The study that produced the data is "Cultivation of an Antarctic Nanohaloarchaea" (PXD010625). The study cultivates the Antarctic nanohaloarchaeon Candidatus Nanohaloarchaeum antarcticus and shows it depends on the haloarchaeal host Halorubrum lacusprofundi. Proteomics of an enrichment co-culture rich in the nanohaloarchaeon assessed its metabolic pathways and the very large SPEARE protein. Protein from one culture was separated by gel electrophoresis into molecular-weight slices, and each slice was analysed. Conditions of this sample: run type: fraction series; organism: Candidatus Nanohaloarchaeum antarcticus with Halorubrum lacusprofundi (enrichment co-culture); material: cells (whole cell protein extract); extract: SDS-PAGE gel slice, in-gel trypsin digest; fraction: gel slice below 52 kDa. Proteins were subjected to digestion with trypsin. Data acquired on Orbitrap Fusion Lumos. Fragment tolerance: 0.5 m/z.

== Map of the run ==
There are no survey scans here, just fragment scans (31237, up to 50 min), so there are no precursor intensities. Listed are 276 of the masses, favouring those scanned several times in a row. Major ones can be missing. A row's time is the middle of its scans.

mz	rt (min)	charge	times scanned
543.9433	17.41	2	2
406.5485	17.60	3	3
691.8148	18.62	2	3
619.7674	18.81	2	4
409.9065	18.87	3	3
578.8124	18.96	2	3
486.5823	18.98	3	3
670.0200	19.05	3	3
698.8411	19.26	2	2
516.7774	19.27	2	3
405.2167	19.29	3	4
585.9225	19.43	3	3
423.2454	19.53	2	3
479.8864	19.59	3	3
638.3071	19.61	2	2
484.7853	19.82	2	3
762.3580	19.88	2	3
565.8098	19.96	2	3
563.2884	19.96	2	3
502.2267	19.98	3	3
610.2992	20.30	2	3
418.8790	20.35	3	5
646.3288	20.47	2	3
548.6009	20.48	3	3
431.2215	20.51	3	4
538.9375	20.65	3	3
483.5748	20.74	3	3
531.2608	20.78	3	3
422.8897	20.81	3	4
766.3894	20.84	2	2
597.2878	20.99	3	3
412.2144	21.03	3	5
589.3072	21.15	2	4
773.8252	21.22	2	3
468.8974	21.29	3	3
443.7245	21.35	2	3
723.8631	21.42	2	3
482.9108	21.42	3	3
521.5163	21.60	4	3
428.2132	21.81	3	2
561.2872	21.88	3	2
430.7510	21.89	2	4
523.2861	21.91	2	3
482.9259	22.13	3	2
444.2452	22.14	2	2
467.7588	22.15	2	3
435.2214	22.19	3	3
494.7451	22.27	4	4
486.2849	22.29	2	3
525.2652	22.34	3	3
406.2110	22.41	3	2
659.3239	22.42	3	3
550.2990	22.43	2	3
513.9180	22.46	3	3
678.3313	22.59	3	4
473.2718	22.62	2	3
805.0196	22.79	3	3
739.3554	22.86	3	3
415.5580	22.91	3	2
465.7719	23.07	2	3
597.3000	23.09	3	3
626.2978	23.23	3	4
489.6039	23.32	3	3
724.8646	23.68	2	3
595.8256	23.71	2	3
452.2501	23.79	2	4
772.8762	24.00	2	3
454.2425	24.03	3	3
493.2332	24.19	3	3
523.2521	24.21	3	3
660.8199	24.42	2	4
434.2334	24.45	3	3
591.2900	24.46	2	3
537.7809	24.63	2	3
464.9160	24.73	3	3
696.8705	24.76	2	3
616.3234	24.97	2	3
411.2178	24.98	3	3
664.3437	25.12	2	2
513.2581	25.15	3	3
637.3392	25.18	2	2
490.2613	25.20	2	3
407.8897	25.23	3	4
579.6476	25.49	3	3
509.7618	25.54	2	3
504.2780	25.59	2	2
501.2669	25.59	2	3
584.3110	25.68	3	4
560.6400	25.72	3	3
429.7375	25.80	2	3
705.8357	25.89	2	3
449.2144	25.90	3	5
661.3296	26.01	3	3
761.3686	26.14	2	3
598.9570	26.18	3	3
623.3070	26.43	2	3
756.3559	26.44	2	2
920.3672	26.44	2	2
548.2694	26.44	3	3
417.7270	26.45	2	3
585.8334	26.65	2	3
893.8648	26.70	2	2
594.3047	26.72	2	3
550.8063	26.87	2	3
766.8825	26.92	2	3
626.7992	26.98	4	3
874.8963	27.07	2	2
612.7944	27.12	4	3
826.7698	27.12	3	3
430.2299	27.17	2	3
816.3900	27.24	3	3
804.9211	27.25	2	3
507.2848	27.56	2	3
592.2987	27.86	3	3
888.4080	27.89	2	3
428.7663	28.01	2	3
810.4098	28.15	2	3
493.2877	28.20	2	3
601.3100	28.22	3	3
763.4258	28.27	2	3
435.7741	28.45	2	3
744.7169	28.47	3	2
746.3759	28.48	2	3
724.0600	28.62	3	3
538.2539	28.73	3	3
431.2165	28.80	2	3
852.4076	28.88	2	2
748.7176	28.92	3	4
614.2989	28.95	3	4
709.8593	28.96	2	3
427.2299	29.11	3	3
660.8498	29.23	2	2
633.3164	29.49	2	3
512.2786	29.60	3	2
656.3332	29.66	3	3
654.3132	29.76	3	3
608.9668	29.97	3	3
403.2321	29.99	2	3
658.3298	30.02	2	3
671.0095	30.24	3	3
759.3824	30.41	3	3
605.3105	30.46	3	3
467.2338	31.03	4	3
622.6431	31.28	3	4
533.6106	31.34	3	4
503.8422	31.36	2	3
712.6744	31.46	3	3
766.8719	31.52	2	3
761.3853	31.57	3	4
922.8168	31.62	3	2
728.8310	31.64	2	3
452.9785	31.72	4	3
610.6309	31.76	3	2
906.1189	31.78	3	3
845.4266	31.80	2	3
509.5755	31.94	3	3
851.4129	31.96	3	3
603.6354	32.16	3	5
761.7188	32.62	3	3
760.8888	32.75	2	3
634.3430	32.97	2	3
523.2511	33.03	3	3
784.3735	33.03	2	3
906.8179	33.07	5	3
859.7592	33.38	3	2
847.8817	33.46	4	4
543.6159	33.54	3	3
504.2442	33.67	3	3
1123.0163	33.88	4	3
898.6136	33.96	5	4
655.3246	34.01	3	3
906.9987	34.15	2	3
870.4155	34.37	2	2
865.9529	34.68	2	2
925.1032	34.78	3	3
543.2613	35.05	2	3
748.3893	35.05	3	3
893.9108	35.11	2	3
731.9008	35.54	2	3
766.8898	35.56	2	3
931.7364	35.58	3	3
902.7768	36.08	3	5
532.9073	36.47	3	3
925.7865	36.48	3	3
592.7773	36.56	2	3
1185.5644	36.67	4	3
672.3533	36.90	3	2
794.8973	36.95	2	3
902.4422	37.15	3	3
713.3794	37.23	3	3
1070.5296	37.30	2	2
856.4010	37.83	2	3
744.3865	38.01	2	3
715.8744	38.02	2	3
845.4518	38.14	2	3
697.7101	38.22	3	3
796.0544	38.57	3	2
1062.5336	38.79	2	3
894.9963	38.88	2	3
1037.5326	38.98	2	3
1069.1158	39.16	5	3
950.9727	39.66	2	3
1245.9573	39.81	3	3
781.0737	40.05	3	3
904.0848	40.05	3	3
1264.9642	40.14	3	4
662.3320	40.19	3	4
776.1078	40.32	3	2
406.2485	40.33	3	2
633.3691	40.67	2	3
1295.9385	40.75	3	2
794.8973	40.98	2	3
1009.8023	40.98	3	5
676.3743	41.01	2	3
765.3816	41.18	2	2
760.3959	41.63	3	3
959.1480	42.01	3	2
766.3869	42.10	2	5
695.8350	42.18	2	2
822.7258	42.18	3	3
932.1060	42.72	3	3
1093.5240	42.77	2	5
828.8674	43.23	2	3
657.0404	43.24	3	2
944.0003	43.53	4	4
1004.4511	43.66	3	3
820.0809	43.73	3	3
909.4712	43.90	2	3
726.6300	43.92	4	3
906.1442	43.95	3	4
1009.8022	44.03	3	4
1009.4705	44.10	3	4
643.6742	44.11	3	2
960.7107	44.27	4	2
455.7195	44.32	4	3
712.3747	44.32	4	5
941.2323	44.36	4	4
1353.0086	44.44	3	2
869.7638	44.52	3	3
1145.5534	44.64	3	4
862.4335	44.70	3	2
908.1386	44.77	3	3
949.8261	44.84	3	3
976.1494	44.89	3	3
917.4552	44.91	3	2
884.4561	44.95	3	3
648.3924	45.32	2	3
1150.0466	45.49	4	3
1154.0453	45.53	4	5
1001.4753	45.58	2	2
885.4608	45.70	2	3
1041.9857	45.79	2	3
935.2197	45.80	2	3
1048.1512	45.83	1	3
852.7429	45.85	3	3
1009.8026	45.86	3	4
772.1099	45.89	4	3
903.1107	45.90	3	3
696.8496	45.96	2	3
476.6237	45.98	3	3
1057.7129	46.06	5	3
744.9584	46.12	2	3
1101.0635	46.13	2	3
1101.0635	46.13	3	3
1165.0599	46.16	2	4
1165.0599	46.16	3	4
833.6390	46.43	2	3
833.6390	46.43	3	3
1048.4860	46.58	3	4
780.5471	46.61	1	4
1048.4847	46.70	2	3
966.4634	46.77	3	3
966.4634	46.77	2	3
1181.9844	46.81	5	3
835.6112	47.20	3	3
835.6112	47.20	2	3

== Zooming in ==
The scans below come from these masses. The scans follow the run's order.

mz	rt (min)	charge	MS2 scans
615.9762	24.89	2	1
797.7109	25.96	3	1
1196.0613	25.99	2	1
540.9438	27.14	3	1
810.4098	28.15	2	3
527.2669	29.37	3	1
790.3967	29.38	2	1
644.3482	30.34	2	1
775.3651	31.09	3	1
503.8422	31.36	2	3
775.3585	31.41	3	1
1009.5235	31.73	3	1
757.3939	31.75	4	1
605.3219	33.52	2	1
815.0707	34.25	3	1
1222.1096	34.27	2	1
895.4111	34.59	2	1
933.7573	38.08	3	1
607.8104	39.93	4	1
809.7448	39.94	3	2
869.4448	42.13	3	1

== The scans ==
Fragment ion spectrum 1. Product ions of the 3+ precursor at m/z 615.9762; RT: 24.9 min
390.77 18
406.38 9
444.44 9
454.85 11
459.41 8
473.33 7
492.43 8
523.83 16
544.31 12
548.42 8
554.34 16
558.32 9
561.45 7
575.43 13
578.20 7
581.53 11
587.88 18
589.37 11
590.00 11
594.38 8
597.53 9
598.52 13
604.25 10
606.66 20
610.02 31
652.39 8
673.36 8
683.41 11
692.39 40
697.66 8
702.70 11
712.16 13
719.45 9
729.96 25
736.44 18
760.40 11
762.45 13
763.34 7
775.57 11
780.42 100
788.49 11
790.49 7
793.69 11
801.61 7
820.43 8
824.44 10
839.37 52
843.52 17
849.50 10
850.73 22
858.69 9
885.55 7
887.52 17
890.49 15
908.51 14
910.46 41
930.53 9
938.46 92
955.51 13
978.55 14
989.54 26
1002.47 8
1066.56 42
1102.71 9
Fragment ions: 390.77 -> y7++ | 454.85 -> y8++ | 610.02 -> p-H2O+++ | 652.39 -> b11-H2O++ | 683.41 -> y6 | 692.39 -> b5 | 712.16 -> b12++ | 780.42 -> y7 | 793.69 -> b13++ | 839.37 -> b6 | 850.73 -> b14++ | 908.51 -> y8 | 938.46 -> b7 | 1066.56 -> b8
Peptide candidates:
- YREQDFVKPASTYNK | 95%

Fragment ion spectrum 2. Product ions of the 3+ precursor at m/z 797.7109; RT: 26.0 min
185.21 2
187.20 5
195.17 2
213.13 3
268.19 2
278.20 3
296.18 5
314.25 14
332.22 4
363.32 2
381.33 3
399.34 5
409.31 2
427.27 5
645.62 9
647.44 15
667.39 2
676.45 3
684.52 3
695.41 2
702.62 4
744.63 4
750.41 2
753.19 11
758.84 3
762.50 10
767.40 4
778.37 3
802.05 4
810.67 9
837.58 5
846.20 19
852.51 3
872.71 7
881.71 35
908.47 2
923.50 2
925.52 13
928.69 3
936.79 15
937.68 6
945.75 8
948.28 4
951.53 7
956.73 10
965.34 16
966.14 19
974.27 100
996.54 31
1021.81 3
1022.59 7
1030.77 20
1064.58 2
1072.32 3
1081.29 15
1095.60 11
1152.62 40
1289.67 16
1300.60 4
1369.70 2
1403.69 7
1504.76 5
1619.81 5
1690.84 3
Fragment ions: 213.13 -> b2-H2O | 314.25 -> b3-H2O | 332.22 -> b3 | 427.27 -> b4-H2O | 645.62 -> y12++ | 647.44 -> y6 | 702.62 -> y13++ | 753.19 -> y14++ | 762.50 -> y7 | 810.67 -> y15++ | 846.20 -> y16++ | 881.71 -> y17++ | 908.47 -> y8-NH3 | 925.52 -> y8 | 936.79 -> y18-H2O++ or y18-NH3++ | 945.75 -> y18++ | 974.27 -> y19++ | 996.54 -> y9 | 1030.77 -> y20++ | 1081.29 -> y21++ | 1095.60 -> y10 | 1152.62 -> y11 | 1289.67 -> y12 | 1403.69 -> y13 | 1504.76 -> y14 | 1619.81 -> y15 | 1690.84 -> y16
Peptide candidates:
- ETTIGQAADTNHGVAYDSNTAVR | 99%

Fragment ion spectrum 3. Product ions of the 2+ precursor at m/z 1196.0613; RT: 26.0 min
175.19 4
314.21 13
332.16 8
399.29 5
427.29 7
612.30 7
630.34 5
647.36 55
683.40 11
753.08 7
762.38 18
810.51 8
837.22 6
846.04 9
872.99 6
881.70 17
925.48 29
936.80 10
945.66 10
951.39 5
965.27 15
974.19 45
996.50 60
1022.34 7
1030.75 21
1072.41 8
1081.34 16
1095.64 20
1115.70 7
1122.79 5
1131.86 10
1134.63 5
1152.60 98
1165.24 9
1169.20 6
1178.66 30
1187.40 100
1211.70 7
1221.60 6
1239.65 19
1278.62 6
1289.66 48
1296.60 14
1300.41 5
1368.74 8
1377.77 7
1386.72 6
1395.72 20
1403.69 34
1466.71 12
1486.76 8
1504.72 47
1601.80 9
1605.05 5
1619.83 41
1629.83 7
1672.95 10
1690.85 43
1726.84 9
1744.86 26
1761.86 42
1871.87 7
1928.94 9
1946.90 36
The same neutral mass as scan 2, in a different charge state and at about the same time. Shared peaks include scan 2's y15++, y16, y16++, y17++, y18++, y19++, y20++ and y21++.
Fragment ions: 175.19 -> y1 | 314.21 -> b3-H2O | 332.16 -> b3 | 427.29 -> b4-H2O | 612.30 -> b6-H2O | 647.36 -> y6 | 683.40 -> b7-H2O | 753.08 -> y14++ | 762.38 -> y7 | 810.51 -> y15++ | 846.04 -> y16++ | 881.70 -> y17++ | 925.48 -> y8 | 945.66 -> y18++ | 974.19 -> y19++ | 996.50 -> y9 | 1030.75 -> y20++ | 1081.34 -> y21++ | 1095.64 -> y10 | 1122.79 -> y22-H2O++ | 1131.86 -> y22++ | 1134.63 -> y11-H2O | 1152.60 -> y11 | 1187.40 -> p-H2O++ | 1211.70 -> a12 | 1221.60 -> b12-H2O | 1239.65 -> b12 | 1278.62 -> b13-H2O | 1289.66 -> y12 | 1296.60 -> b13 | 1377.77 -> b14-H2O | 1386.72 -> y13-NH3 | 1395.72 -> b14 | 1403.69 -> y13 | 1466.71 -> b15 | 1486.76 -> y14-H2O | 1504.72 -> y14 | 1601.80 -> y15-H2O or a16 | 1619.83 -> y15 | 1629.83 -> b16 | 1690.85 -> y16 | 1726.84 -> b17-H2O | 1744.86 -> b17 | 1761.86 -> y17 | 1871.87 -> y18-H2O | 1928.94 -> y19-H2O or b19-NH3 | 1946.90 -> y19
Peptide candidates:
- ETTIGQAADTNHGVAYDSNTAVR | 99%

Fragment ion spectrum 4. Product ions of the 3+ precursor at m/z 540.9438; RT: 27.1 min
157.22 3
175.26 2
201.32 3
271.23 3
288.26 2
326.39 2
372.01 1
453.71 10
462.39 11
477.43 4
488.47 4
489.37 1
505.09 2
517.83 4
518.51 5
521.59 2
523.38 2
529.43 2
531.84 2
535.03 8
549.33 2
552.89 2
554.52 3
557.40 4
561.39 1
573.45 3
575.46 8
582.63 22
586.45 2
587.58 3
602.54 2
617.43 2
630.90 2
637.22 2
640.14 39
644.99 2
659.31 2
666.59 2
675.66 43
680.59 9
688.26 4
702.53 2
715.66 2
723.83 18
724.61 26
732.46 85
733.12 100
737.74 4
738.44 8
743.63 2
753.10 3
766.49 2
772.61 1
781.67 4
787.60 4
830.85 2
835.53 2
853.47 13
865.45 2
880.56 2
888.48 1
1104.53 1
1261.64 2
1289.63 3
Fragment ions: 175.26 -> y1 | 201.32 -> y3++ | 453.71 -> y7++ | 529.43 -> y4 | 535.03 -> p-H2O+++ | 573.45 -> y9-H2O++ | 582.63 -> y9++ | 586.45 -> y5 | 630.90 -> y10-H2O++ | 640.14 -> y10++ | 675.66 -> y11++ | 732.46 -> y12++
Peptide candidates:
- GVNADEEYRGQLLR at M+1 | 99%

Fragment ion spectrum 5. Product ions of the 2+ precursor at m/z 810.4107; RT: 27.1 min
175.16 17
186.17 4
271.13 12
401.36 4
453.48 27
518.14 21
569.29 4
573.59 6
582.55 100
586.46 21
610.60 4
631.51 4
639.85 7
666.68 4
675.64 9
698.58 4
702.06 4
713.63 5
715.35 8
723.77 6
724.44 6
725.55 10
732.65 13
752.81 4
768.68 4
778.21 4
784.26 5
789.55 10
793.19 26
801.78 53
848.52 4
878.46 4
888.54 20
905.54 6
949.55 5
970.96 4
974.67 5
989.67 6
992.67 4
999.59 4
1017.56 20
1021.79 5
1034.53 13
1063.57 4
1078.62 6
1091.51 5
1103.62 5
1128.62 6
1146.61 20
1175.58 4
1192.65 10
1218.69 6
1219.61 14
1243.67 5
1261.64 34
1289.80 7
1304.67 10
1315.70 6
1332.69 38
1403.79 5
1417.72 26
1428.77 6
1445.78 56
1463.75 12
Fragment ions: 175.16 -> y1 | 271.13 -> b3 | 401.36 -> y3 | 453.48 -> y7++ | 518.14 -> y8++ or b9++ | 569.29 -> b6-NH3 | 582.55 -> y9++ | 586.46 -> y5 | 639.85 -> y10++ | 675.64 -> y11++ | 715.35 -> b7 | 724.44 -> y6-H2O | 725.55 -> y6-NH3 | 732.65 -> y12++ | 801.78 -> p-H2O++ | 878.46 -> b8 | 888.54 -> y7-NH3 | 905.54 -> y7 | 1017.56 -> b9-NH3 or y8-NH3 | 1034.53 -> b9 | 1063.57 -> a10 | 1091.51 -> b10 | 1146.61 -> y9-NH3 | 1219.61 -> b11 | 1261.64 -> y10-NH3 | 1304.67 -> a12 | 1315.70 -> b12-NH3 | 1332.69 -> b12 | 1417.72 -> a13 | 1428.77 -> b13-NH3 | 1445.78 -> b13 | 1463.75 -> y12
Peptide candidates:
- GVNADEEYRGQLLR | 99%

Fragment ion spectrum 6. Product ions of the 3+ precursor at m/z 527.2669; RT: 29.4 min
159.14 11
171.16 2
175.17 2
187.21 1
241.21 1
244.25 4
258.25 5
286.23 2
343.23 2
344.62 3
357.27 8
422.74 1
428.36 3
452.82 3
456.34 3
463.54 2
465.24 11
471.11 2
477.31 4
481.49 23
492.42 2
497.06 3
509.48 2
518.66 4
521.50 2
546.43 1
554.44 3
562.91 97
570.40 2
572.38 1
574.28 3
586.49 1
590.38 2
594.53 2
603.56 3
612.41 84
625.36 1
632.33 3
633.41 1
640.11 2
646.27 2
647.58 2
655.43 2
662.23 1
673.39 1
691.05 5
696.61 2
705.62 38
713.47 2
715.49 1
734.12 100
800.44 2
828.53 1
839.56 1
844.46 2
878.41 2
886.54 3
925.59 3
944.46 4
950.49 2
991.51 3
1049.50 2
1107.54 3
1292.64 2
Fragment ions: 159.14 -> imm W | 175.17 -> y1 | 344.62 -> y5++ | 357.27 -> b3 | 428.36 -> a4 | 452.82 -> y7++ | 456.34 -> b4 | 481.49 -> y8++ | 521.50 -> p-H2O+++ | 562.91 -> y9++ | 612.41 -> y10++ | 705.62 -> y11++ | 734.12 -> y12++ | 800.44 -> y6-NH3 | 886.54 -> y7-H2O | 944.46 -> y8-NH3 | 1107.54 -> y9-NH3
Peptide candidates:
- LGWVYGSEERVER | 99%

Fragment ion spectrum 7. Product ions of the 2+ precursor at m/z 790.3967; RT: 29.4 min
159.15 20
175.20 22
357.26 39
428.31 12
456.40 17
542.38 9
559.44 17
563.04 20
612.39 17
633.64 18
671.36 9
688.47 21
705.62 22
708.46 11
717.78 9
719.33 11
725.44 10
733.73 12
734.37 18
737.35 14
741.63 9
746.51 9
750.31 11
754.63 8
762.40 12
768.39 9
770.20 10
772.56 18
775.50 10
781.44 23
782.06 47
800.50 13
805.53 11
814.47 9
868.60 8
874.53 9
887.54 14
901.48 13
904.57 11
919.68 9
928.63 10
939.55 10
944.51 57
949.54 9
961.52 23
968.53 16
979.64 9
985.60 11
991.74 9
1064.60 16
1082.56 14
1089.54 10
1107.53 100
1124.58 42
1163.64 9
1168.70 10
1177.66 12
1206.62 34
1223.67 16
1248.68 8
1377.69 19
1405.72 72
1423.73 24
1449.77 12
The same neutral mass as scan 6, in a different charge state and at about the same time. Recurring here: scan 6's b3, b4, y1, y9++, y10++ and y11++.
Fragment ions: 159.15 -> imm W | 175.20 -> y1 | 357.26 -> b3 | 428.31 -> a4 | 456.40 -> b4 | 542.38 -> y4-NH3 | 559.44 -> y4 | 563.04 -> y9++ | 612.39 -> y10++ | 688.47 -> y5 | 705.62 -> y11++ | 781.44 -> p-H2O++ | 800.50 -> y6-NH3 | 874.53 -> b8-H2O | 904.57 -> y7 | 944.51 -> y8-NH3 | 961.52 -> y8 | 1107.53 -> y9-NH3 | 1124.58 -> y9 | 1177.66 -> b10 | 1206.62 -> y10-NH3 | 1223.67 -> y10 | 1248.68 -> a11 | 1405.72 -> b12 | 1449.77 -> y12-NH3
Peptide candidates:
- LGWVYGSEERVER | 99%

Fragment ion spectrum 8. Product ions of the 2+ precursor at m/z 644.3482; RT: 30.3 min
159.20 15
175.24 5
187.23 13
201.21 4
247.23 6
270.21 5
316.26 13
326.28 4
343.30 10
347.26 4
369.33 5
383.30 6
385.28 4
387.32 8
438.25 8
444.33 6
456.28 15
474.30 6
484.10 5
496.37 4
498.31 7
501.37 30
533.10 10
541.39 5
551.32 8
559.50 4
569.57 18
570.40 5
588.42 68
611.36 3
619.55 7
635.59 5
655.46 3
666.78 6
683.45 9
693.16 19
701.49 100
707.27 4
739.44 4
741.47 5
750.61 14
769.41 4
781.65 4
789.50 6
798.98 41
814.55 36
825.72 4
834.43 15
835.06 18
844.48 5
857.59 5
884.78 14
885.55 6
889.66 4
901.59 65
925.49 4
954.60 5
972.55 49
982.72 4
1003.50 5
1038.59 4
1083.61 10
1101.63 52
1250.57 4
Fragment ions: 159.20 -> a2 | 175.24 -> y1 | 187.23 -> b2 | 316.26 -> b3 | 326.28 -> y3-NH3 | 343.30 -> y3 | 369.33 -> b4-H2O | 387.32 -> b4 | 444.33 -> y4 | 456.28 -> b5-H2O | 474.30 -> b5 | 501.37 -> y5 | 551.32 -> y11++ | 588.42 -> y6 | 635.59 -> p-H2O++ | 683.45 -> y7-H2O | 701.49 -> y7 | 769.41 -> b8-H2O | 814.55 -> y8 | 844.48 -> b9 | 901.59 -> y9 | 954.60 -> y10-H2O | 972.55 -> y10 | 1083.61 -> y11-H2O | 1101.63 -> y11
Peptide candidates:
- SVEASILSGTPAR | 99%

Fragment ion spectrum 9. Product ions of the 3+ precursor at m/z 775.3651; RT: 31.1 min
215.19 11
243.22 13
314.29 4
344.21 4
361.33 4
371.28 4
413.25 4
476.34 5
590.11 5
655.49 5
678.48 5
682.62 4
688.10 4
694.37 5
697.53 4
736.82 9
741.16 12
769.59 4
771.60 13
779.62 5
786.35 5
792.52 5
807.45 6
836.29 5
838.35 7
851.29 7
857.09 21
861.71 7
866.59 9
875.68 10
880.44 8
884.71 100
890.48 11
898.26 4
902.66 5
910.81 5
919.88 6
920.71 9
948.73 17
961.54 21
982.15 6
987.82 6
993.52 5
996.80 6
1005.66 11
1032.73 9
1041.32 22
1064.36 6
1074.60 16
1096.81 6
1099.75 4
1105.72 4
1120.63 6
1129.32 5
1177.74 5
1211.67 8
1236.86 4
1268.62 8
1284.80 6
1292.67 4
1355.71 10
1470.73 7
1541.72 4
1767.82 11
Fragment ions: 215.19 -> a2 | 243.22 -> b2 | 314.29 -> b3 | 344.21 -> y3-NH3 | 361.33 -> y3 | 476.34 -> y4 | 678.48 -> y13++ | 771.60 -> y15++ | 875.68 -> y17-H2O++ | 884.71 -> y17++ | 890.48 -> y8 | 919.88 -> y18++ | 948.73 -> y19++ | 961.54 -> y9 | 982.15 -> b20++ | 1005.66 -> y20++ | 1032.73 -> y21-NH3++ | 1041.32 -> y21++ | 1074.60 -> y10 | 1105.72 -> y22++ | 1211.67 -> y11 | 1268.62 -> y12 | 1355.71 -> y13 | 1470.73 -> y14 | 1541.72 -> y15 | 1767.82 -> y17
Peptide candidates:
- IEANGAPEADSGHLADALDDVSR at M+1 | 98%

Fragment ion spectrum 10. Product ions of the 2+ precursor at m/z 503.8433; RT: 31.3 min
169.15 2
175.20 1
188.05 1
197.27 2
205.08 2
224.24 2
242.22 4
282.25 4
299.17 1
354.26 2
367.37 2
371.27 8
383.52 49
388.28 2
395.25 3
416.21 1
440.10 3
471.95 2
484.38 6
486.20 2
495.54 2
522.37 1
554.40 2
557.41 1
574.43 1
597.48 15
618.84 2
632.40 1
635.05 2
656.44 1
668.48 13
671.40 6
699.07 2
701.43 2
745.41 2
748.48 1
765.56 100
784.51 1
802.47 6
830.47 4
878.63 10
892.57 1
Fragment ions: 175.20 -> y1 | 242.22 -> b2 | 371.27 -> y3 | 383.52 -> y7++ | 440.10 -> y8++ | 484.38 -> y4 | 597.48 -> y5 | 668.48 -> y6 | 765.56 -> y7 | 878.63 -> y8
Peptide candidates:
- KLPALIPVR | 99%

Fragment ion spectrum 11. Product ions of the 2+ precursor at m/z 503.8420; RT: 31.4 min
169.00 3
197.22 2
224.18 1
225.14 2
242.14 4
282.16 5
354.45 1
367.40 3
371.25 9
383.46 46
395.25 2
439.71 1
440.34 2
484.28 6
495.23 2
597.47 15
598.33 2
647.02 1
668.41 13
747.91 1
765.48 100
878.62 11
The same precursor as scan 10 and at about the same time. Recurring here: scan 10's b2, y3, y4, y5, y6, y7, y7++ and y8.
Fragment ions: 224.18 -> b2-H2O | 225.14 -> b2-NH3 | 242.14 -> b2 | 367.40 -> b7++ | 371.25 -> y3 | 383.46 -> y7++ | 484.28 -> y4 | 597.47 -> y5 | 598.33 -> y5 isotope | 668.41 -> y6 | 765.48 -> y7 | 878.62 -> y8
Peptide candidates:
- KLPALIPVR | 99%

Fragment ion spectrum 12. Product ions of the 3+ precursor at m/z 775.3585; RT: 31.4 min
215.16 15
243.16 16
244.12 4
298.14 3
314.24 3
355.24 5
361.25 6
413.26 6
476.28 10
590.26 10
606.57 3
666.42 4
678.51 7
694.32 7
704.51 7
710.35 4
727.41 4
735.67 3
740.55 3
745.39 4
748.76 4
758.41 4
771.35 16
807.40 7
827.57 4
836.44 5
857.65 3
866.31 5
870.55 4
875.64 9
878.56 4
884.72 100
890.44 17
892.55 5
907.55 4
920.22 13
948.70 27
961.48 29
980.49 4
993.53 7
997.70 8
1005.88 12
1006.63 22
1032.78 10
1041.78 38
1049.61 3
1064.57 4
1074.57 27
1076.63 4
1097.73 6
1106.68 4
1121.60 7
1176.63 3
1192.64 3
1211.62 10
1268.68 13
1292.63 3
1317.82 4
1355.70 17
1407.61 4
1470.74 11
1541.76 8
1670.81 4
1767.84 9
Fragment ions: 215.16 -> a2 | 243.16 -> b2 | 314.24 -> b3 | 361.25 -> y3 | 476.28 -> y4 | 590.26 -> y17+++ | 606.57 -> y11++ | 678.51 -> y13++ | 704.51 -> y6 | 758.41 -> y7-NH3 | 771.35 -> y15++ | 875.64 -> y17-H2O++ | 884.72 -> y17++ | 890.44 -> y8 | 920.22 -> y18++ | 948.70 -> y19++ | 961.48 -> y9 | 1005.88 -> y20++ | 1041.78 -> y21++ | 1074.57 -> y10 | 1211.62 -> y11 | 1268.68 -> y12 | 1355.70 -> y13 | 1470.74 -> y14 | 1541.76 -> y15 | 1670.81 -> y16 | 1767.84 -> y17
Peptide candidates:
- IEAN[Deamidated]GAPEADSGHLADALDDVSR | 95%

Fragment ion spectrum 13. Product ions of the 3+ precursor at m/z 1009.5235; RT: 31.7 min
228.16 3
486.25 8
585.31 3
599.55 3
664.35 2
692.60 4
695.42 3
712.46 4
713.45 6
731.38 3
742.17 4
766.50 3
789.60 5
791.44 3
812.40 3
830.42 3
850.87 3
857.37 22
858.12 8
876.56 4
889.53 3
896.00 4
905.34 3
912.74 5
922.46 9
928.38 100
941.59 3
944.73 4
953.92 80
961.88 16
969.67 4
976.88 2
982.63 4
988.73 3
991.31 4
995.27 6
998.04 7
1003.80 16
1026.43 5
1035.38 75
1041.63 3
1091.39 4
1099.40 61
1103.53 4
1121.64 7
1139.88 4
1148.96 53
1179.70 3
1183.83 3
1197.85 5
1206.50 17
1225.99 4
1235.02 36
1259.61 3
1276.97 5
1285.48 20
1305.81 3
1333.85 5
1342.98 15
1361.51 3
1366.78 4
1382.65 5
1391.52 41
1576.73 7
Fragment ions: 599.55 -> y12++ | 692.60 -> y14++ | 695.42 -> y8-NH3 | 712.46 -> y8 | 731.38 -> b8 | 742.17 -> y15++ | 791.44 -> y16++ | 812.40 -> b9-H2O | 830.42 -> b9 | 850.87 -> b17++ | 857.37 -> y25+++ | 953.92 -> y19++ | 961.88 -> y28+++ | 1003.80 -> p-H2O+++ | 1035.38 -> y20++ | 1041.63 -> y11 | 1099.40 -> y21++ | 1103.53 -> b11-H2O | 1121.64 -> b11 | 1148.96 -> y22++ | 1179.70 -> y12-H2O | 1206.50 -> y23++ or b23++ | 1235.02 -> y24++ | 1285.48 -> y25++ | 1342.98 -> y26++ | 1366.78 -> y14-NH3 | 1391.52 -> y27++
Peptide candidates:
- GSTPDTGDVKYPVQVVGERESLPAAGLAGR | 99%

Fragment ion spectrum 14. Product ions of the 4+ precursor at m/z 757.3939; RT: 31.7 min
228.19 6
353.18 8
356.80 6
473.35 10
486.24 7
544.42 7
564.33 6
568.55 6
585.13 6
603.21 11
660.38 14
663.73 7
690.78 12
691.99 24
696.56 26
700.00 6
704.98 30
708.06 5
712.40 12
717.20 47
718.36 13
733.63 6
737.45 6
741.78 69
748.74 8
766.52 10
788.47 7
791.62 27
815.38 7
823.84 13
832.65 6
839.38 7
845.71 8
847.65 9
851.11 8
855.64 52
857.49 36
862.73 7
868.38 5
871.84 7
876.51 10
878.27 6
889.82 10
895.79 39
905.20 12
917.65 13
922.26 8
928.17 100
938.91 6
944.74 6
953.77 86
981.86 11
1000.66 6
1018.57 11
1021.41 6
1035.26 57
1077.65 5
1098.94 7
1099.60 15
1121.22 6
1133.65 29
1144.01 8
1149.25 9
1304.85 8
Same neutral mass as scan 13, in a different charge state and at about the same time. Recurring here: that scan's b17++, y8, y15++, y16++, y19++, y20++, y21++ and y25+++.
Fragment ions: 228.19 -> b3-H2O | 356.80 -> y8++ | 473.35 -> y5 | 544.42 -> y6 | 690.78 -> y20+++ | 712.40 -> y8 | 741.78 -> y15++ | 766.52 -> y22+++ or b22-H2O+++ | 791.62 -> y16++ | 823.84 -> y24+++ | 851.11 -> b17++ | 855.64 -> y17++ | 857.49 -> y25+++ | 895.79 -> y26+++ | 905.20 -> y18++ | 928.17 -> y27+++ | 953.77 -> y19++ | 1035.26 -> y20++ | 1099.60 -> y21++
Peptide candidates:
- GSTPDTGDVKYPVQVVGERESLPAAGLAGR | 99%

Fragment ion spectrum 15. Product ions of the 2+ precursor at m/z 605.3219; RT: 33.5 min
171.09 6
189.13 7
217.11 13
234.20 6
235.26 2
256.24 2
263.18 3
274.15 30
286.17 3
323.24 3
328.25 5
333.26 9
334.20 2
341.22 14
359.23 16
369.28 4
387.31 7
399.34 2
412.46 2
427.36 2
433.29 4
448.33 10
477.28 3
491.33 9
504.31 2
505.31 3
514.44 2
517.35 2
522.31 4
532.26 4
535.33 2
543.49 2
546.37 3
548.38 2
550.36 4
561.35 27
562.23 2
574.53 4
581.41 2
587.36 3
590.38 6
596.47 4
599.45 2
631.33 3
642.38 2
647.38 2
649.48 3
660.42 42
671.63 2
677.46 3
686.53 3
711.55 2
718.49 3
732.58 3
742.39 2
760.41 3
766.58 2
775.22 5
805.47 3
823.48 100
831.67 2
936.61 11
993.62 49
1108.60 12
Fragment ions: 189.13 -> a2 | 217.11 -> b2 | 234.20 -> y2 | 256.24 -> b3-H2O | 274.15 -> b3 | 333.26 -> y3 | 359.23 -> a4 | 369.28 -> b4-H2O | 387.31 -> b4 | 448.33 -> y4 | 522.31 -> a5 | 532.26 -> b5-H2O | 550.36 -> b5 | 561.35 -> y5 | 562.23 -> y5 isotope | 596.47 -> p-H2O++ | 631.33 -> b6-H2O | 642.38 -> y6-H2O | 649.48 -> b6 | 660.42 -> y6 | 805.47 -> y7-H2O | 823.48 -> y7 | 936.61 -> y8 | 993.62 -> y9 | 1108.60 -> y10
Peptide candidates:
- TDGLYVLDVSK | 99%

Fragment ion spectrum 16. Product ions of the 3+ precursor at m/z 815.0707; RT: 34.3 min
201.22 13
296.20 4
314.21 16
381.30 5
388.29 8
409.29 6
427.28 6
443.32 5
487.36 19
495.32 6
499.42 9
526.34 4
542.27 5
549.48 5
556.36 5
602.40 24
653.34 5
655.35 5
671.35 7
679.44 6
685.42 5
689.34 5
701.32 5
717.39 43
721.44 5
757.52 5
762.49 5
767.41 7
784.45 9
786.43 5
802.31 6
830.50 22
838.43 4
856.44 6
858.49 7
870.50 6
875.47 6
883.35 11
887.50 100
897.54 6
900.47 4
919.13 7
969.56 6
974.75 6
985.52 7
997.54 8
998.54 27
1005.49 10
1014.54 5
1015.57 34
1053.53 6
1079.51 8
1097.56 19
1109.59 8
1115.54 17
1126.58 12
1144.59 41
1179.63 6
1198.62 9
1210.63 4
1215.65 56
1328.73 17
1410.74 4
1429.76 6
Fragment ions: 201.22 -> b2 | 296.20 -> b3-H2O | 314.21 -> b3 | 388.29 -> y3 | 409.29 -> b4-H2O | 427.28 -> b4 | 487.36 -> y4 | 556.36 -> b5 | 602.40 -> y5 | 685.42 -> b6 | 717.39 -> y6 | 786.43 -> b7 | 830.50 -> y7 | 870.50 -> y8-NH3 | 887.50 -> y8 | 900.47 -> b8 | 997.54 -> b9-NH3 or y9-H2O | 998.54 -> y9-NH3 | 1014.54 -> b9 | 1015.57 -> y9 | 1097.56 -> b10-H2O | 1115.54 -> b10 | 1144.59 -> y10 | 1198.62 -> y11-NH3 | 1210.63 -> b11-H2O | 1215.65 -> y11 | 1328.73 -> y12 | 1410.74 -> b13-H2O | 1429.76 -> y13
Peptide candidates:
- EAIIEETNNTLAEQGLDDVNVR | 99%

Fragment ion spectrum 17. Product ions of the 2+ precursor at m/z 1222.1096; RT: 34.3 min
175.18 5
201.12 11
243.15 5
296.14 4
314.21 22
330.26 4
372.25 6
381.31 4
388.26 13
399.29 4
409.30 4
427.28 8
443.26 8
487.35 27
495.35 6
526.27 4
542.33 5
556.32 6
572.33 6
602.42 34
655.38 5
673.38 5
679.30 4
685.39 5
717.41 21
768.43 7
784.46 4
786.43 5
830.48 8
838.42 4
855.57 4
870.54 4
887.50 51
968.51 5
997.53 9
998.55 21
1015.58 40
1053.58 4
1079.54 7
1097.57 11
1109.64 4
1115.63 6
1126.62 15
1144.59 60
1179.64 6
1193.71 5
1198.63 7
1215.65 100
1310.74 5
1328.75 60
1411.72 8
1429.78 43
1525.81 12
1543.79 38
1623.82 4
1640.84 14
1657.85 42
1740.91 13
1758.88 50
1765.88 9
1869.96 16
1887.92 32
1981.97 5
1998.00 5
The same neutral mass as scan 16, in a different charge state and at about the same time. Shared peaks include that scan's y6, y7, y8, y9, y10, y11, y12 and y13.
Fragment ions: 175.18 -> y1 | 201.12 -> b2 | 296.14 -> b3-H2O | 314.21 -> b3 | 388.26 -> y3 | 399.29 -> a4 | 409.30 -> b4-H2O | 427.28 -> b4 | 487.35 -> y4 | 556.32 -> b5 | 602.42 -> y5 | 685.39 -> b6 | 717.41 -> y6 | 768.43 -> b7-H2O | 786.43 -> b7 | 830.48 -> y7 | 870.54 -> y8-NH3 | 887.50 -> y8 | 997.53 -> b9-NH3 or y9-H2O | 998.55 -> y9-NH3 | 1015.58 -> y9 | 1097.57 -> b10-H2O | 1115.63 -> b10 | 1126.62 -> y10-H2O | 1144.59 -> y10 | 1198.63 -> y11-NH3 | 1215.65 -> y11 | 1310.74 -> y12-H2O | 1328.75 -> y12 | 1411.72 -> b13-NH3 or y13-H2O | 1429.78 -> y13 | 1525.81 -> y14-H2O | 1543.79 -> y14 | 1640.84 -> y15-NH3 | 1657.85 -> y15 | 1740.91 -> y16-H2O | 1758.88 -> y16 | 1869.96 -> y17-H2O | 1887.92 -> y17
Peptide candidates:
- EAIIEETNNTLAEQGLDDVNVR | 90%

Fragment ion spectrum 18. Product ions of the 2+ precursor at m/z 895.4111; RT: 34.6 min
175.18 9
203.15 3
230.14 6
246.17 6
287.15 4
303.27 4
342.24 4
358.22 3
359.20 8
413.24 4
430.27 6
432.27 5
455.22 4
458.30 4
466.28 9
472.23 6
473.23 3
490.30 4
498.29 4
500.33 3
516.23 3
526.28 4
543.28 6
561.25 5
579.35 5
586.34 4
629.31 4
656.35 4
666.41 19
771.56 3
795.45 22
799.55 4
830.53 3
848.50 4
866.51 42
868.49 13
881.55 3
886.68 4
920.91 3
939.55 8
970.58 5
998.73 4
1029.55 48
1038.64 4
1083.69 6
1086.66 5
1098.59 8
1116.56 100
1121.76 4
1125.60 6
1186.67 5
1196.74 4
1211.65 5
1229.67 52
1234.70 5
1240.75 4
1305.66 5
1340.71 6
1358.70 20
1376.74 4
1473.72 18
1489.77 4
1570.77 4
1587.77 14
Fragment ions: 175.18 -> y1 or a2 | 203.15 -> b2 | 303.27 -> y2 | 432.27 -> b4 | 466.28 -> y3 | 543.28 -> b5-H2O | 561.25 -> b5 | 579.35 -> y4 | 656.35 -> b6-H2O | 666.41 -> y5 | 795.45 -> y6 | 848.50 -> y7-H2O | 866.51 -> y7 | 1029.55 -> y8 | 1098.59 -> y9-H2O | 1116.56 -> y9 | 1229.67 -> y10 | 1340.71 -> y11-H2O | 1358.70 -> y11 | 1473.72 -> y12 | 1570.77 -> y13-NH3 | 1587.77 -> y13
Peptide candidates:
- AMNDELSYAESLYQR | 99%

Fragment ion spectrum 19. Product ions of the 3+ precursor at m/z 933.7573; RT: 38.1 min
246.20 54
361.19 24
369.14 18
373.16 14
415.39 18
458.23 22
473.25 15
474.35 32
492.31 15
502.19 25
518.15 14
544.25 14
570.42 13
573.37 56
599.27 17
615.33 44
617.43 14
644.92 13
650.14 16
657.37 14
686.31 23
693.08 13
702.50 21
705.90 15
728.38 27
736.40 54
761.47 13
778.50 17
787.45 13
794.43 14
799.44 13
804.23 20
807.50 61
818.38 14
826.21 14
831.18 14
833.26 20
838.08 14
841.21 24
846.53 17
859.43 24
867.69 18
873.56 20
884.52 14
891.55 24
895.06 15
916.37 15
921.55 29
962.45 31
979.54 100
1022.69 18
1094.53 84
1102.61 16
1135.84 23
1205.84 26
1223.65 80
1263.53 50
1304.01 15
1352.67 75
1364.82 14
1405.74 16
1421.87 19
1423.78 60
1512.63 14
Fragment ions: 246.20 -> y2 | 361.19 -> y3 | 473.25 -> b4 | 474.35 -> y4 | 544.25 -> b5 | 573.37 -> y5 | 615.33 -> b6 | 728.38 -> b7 | 736.40 -> y6 | 807.50 -> y7 | 891.55 -> b8 | 962.45 -> b9 | 979.54 -> y9 | 1094.53 -> y10 | 1223.65 -> y11 | 1263.53 -> b12 | 1352.67 -> y12 | 1423.78 -> y13
Peptide candidates:
- LDEDAALYAADDLAEEDGDAYVIDAR | 99%

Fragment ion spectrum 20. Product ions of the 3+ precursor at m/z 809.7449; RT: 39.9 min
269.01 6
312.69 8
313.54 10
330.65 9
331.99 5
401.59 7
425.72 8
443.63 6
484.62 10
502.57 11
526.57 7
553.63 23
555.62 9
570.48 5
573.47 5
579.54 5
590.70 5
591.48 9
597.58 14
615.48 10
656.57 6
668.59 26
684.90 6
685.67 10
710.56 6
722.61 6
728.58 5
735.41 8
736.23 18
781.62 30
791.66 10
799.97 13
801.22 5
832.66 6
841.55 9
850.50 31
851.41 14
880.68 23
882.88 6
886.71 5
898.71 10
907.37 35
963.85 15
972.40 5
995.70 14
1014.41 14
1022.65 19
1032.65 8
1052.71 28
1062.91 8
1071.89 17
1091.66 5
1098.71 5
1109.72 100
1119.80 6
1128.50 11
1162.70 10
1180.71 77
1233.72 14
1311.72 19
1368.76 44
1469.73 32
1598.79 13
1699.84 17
Fragment ions: 401.59 -> b4 | 502.57 -> b5 | 553.63 -> y4 | 555.62 -> y10++ | 597.58 -> b6-H2O | 615.48 -> b6 | 656.57 -> y12++ | 668.59 -> y5 | 684.90 -> y13++ | 710.56 -> b7-H2O | 728.58 -> b7 | 735.41 -> y14++ | 781.62 -> y6 | 799.97 -> y15++ | 841.55 -> y16-H2O++ | 850.50 -> y16++ | 880.68 -> y7 | 907.37 -> y17++ | 963.85 -> y18++ | 995.70 -> y8 | 1014.41 -> y19++ | 1052.71 -> y9 | 1062.91 -> y20-H2O++ | 1071.89 -> y20++ | 1091.66 -> y10-H2O | 1098.71 -> b11-H2O | 1109.72 -> y10 | 1128.50 -> y21++ | 1162.70 -> y11-H2O | 1180.71 -> y11 | 1311.72 -> y12 | 1368.76 -> y13 | 1469.73 -> y14 | 1598.79 -> y15 | 1699.84 -> y16
Peptide candidates:
- ATLDTLLTETGMAGGDVIDQLHR | 99%

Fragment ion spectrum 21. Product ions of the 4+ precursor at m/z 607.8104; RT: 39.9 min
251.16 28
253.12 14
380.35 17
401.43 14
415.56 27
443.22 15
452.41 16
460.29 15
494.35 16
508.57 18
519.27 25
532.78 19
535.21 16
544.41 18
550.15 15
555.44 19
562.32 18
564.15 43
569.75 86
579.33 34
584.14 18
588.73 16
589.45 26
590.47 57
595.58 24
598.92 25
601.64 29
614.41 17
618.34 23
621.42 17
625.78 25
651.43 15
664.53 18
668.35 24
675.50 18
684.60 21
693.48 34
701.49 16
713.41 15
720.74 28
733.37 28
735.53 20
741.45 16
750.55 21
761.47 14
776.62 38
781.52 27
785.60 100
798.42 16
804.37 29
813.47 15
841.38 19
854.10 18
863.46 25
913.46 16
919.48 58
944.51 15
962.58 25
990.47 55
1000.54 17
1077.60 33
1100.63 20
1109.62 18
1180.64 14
Fragment ions: 555.44 -> y10++ | 590.47 -> y11++ | 668.35 -> y5 | 735.53 -> y14++ | 781.52 -> y6 | 863.46 -> y7-NH3 | 1109.62 -> y10 | 1180.64 -> y11
Peptide candidates:
- ATLDTLLTETGMAGGDVIDQLHR at M+1 | 35%

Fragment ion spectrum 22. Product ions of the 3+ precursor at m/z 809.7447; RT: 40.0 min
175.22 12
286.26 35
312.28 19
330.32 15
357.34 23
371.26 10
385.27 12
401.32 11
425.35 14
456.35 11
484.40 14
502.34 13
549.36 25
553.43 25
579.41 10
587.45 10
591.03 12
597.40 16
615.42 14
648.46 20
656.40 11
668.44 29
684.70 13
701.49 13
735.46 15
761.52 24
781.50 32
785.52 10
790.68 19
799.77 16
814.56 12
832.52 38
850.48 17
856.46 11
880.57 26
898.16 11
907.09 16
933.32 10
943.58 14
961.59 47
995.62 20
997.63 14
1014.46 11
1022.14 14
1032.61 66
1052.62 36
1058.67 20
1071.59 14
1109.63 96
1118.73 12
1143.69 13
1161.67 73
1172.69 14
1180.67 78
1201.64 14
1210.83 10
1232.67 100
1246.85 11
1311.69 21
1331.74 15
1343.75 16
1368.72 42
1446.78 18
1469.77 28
The same precursor as scan 20 and at about the same time. Recurring here: that scan's y12++, y13, y14, y14++, y16++, y17++, y19++ and y20++.
Fragment ions: 175.22 -> y1 | 286.26 -> b3 | 312.28 -> y2 | 401.32 -> b4 | 425.35 -> y3 | 484.40 -> b5-H2O | 502.34 -> b5 | 553.43 -> y4 | 587.45 -> a6 | 591.03 -> y11++ | 597.40 -> b6-H2O | 615.42 -> b6 | 656.40 -> y12++ | 668.44 -> y5 | 735.46 -> y14++ | 781.50 -> y6 | 850.48 -> y16++ | 880.57 -> y7 | 898.16 -> y17-H2O++ | 907.09 -> y17++ | 995.62 -> y8 | 1014.46 -> y19++ | 1052.62 -> y9 | 1058.67 -> b21++ | 1071.59 -> y20++ | 1109.63 -> y10 | 1180.67 -> y11 | 1311.69 -> y12 | 1368.72 -> y13 | 1469.77 -> y14
Peptide candidates:
- ATLDTLLTETGMAGGDVIDQLHR | 99%

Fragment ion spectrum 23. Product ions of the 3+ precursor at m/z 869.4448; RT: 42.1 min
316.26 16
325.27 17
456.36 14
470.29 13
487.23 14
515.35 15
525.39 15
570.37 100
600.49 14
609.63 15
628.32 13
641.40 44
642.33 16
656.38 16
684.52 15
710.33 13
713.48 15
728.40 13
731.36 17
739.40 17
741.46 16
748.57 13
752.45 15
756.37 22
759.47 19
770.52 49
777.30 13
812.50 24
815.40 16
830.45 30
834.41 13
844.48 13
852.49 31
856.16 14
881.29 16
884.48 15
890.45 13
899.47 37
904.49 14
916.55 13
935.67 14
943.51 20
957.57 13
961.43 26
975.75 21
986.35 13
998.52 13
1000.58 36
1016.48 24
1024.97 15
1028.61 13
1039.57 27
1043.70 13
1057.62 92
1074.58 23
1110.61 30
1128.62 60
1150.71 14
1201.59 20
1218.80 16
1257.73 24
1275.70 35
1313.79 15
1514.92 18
Fragment ions: 316.26 -> b3 | 456.36 -> y5-NH3 | 515.35 -> b6 | 570.37 -> y6 | 641.40 -> y7 | 642.33 -> y7 isotope | 731.36 -> b8 | 752.45 -> y8-H2O | 770.52 -> y8 | 812.50 -> b9-H2O | 830.45 -> b9 | 899.47 -> y9 | 943.51 -> b10-H2O | 961.43 -> b10 | 1000.58 -> y10 | 1039.57 -> y11-H2O | 1057.62 -> y11 | 1074.58 -> b11 | 1110.61 -> y23++ or y12-H2O | 1128.62 -> y12 | 1257.73 -> y13-H2O | 1275.70 -> y13
Peptide candidates:
- ALMAGADTVMLGSLFAGTEEAPGAVVK | 99%

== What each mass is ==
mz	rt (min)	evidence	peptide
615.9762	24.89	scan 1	YREQDFVKPASTYNK
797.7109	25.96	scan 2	ETTIGQAADTNHGVAYDSNTAVR
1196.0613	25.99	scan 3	ETTIGQAADTNHGVAYDSNTAVR
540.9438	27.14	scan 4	GVNADEEYRGQLLR at M+1
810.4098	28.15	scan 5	GVNADEEYRGQLLR
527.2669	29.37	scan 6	LGWVYGSEERVER
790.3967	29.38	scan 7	LGWVYGSEERVER
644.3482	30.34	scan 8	SVEASILSGTPAR
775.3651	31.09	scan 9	IEANGAPEADSGHLADALDDVSR at M+1
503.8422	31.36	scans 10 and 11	KLPALIPVR
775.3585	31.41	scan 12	IEAN[Deamidated]GAPEADSGHLADALDDVSR
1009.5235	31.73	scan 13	GSTPDTGDVKYPVQVVGERESLPAAGLAGR
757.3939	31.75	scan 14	GSTPDTGDVKYPVQVVGERESLPAAGLAGR
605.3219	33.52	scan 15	TDGLYVLDVSK
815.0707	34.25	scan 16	EAIIEETNNTLAEQGLDDVNVR
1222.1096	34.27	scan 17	EAIIEETNNTLAEQGLDDVNVR
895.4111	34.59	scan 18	AMNDELSYAESLYQR
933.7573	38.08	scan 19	LDEDAALYAADDLAEEDGDAYVIDAR
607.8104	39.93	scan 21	ATLDTLLTETGMAGGDVIDQLHR at M+1 (only a guess)
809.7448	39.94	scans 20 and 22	ATLDTLLTETGMAGGDVIDQLHR
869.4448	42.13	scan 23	ALMAGADTVMLGSLFAGTEEAPGAVVK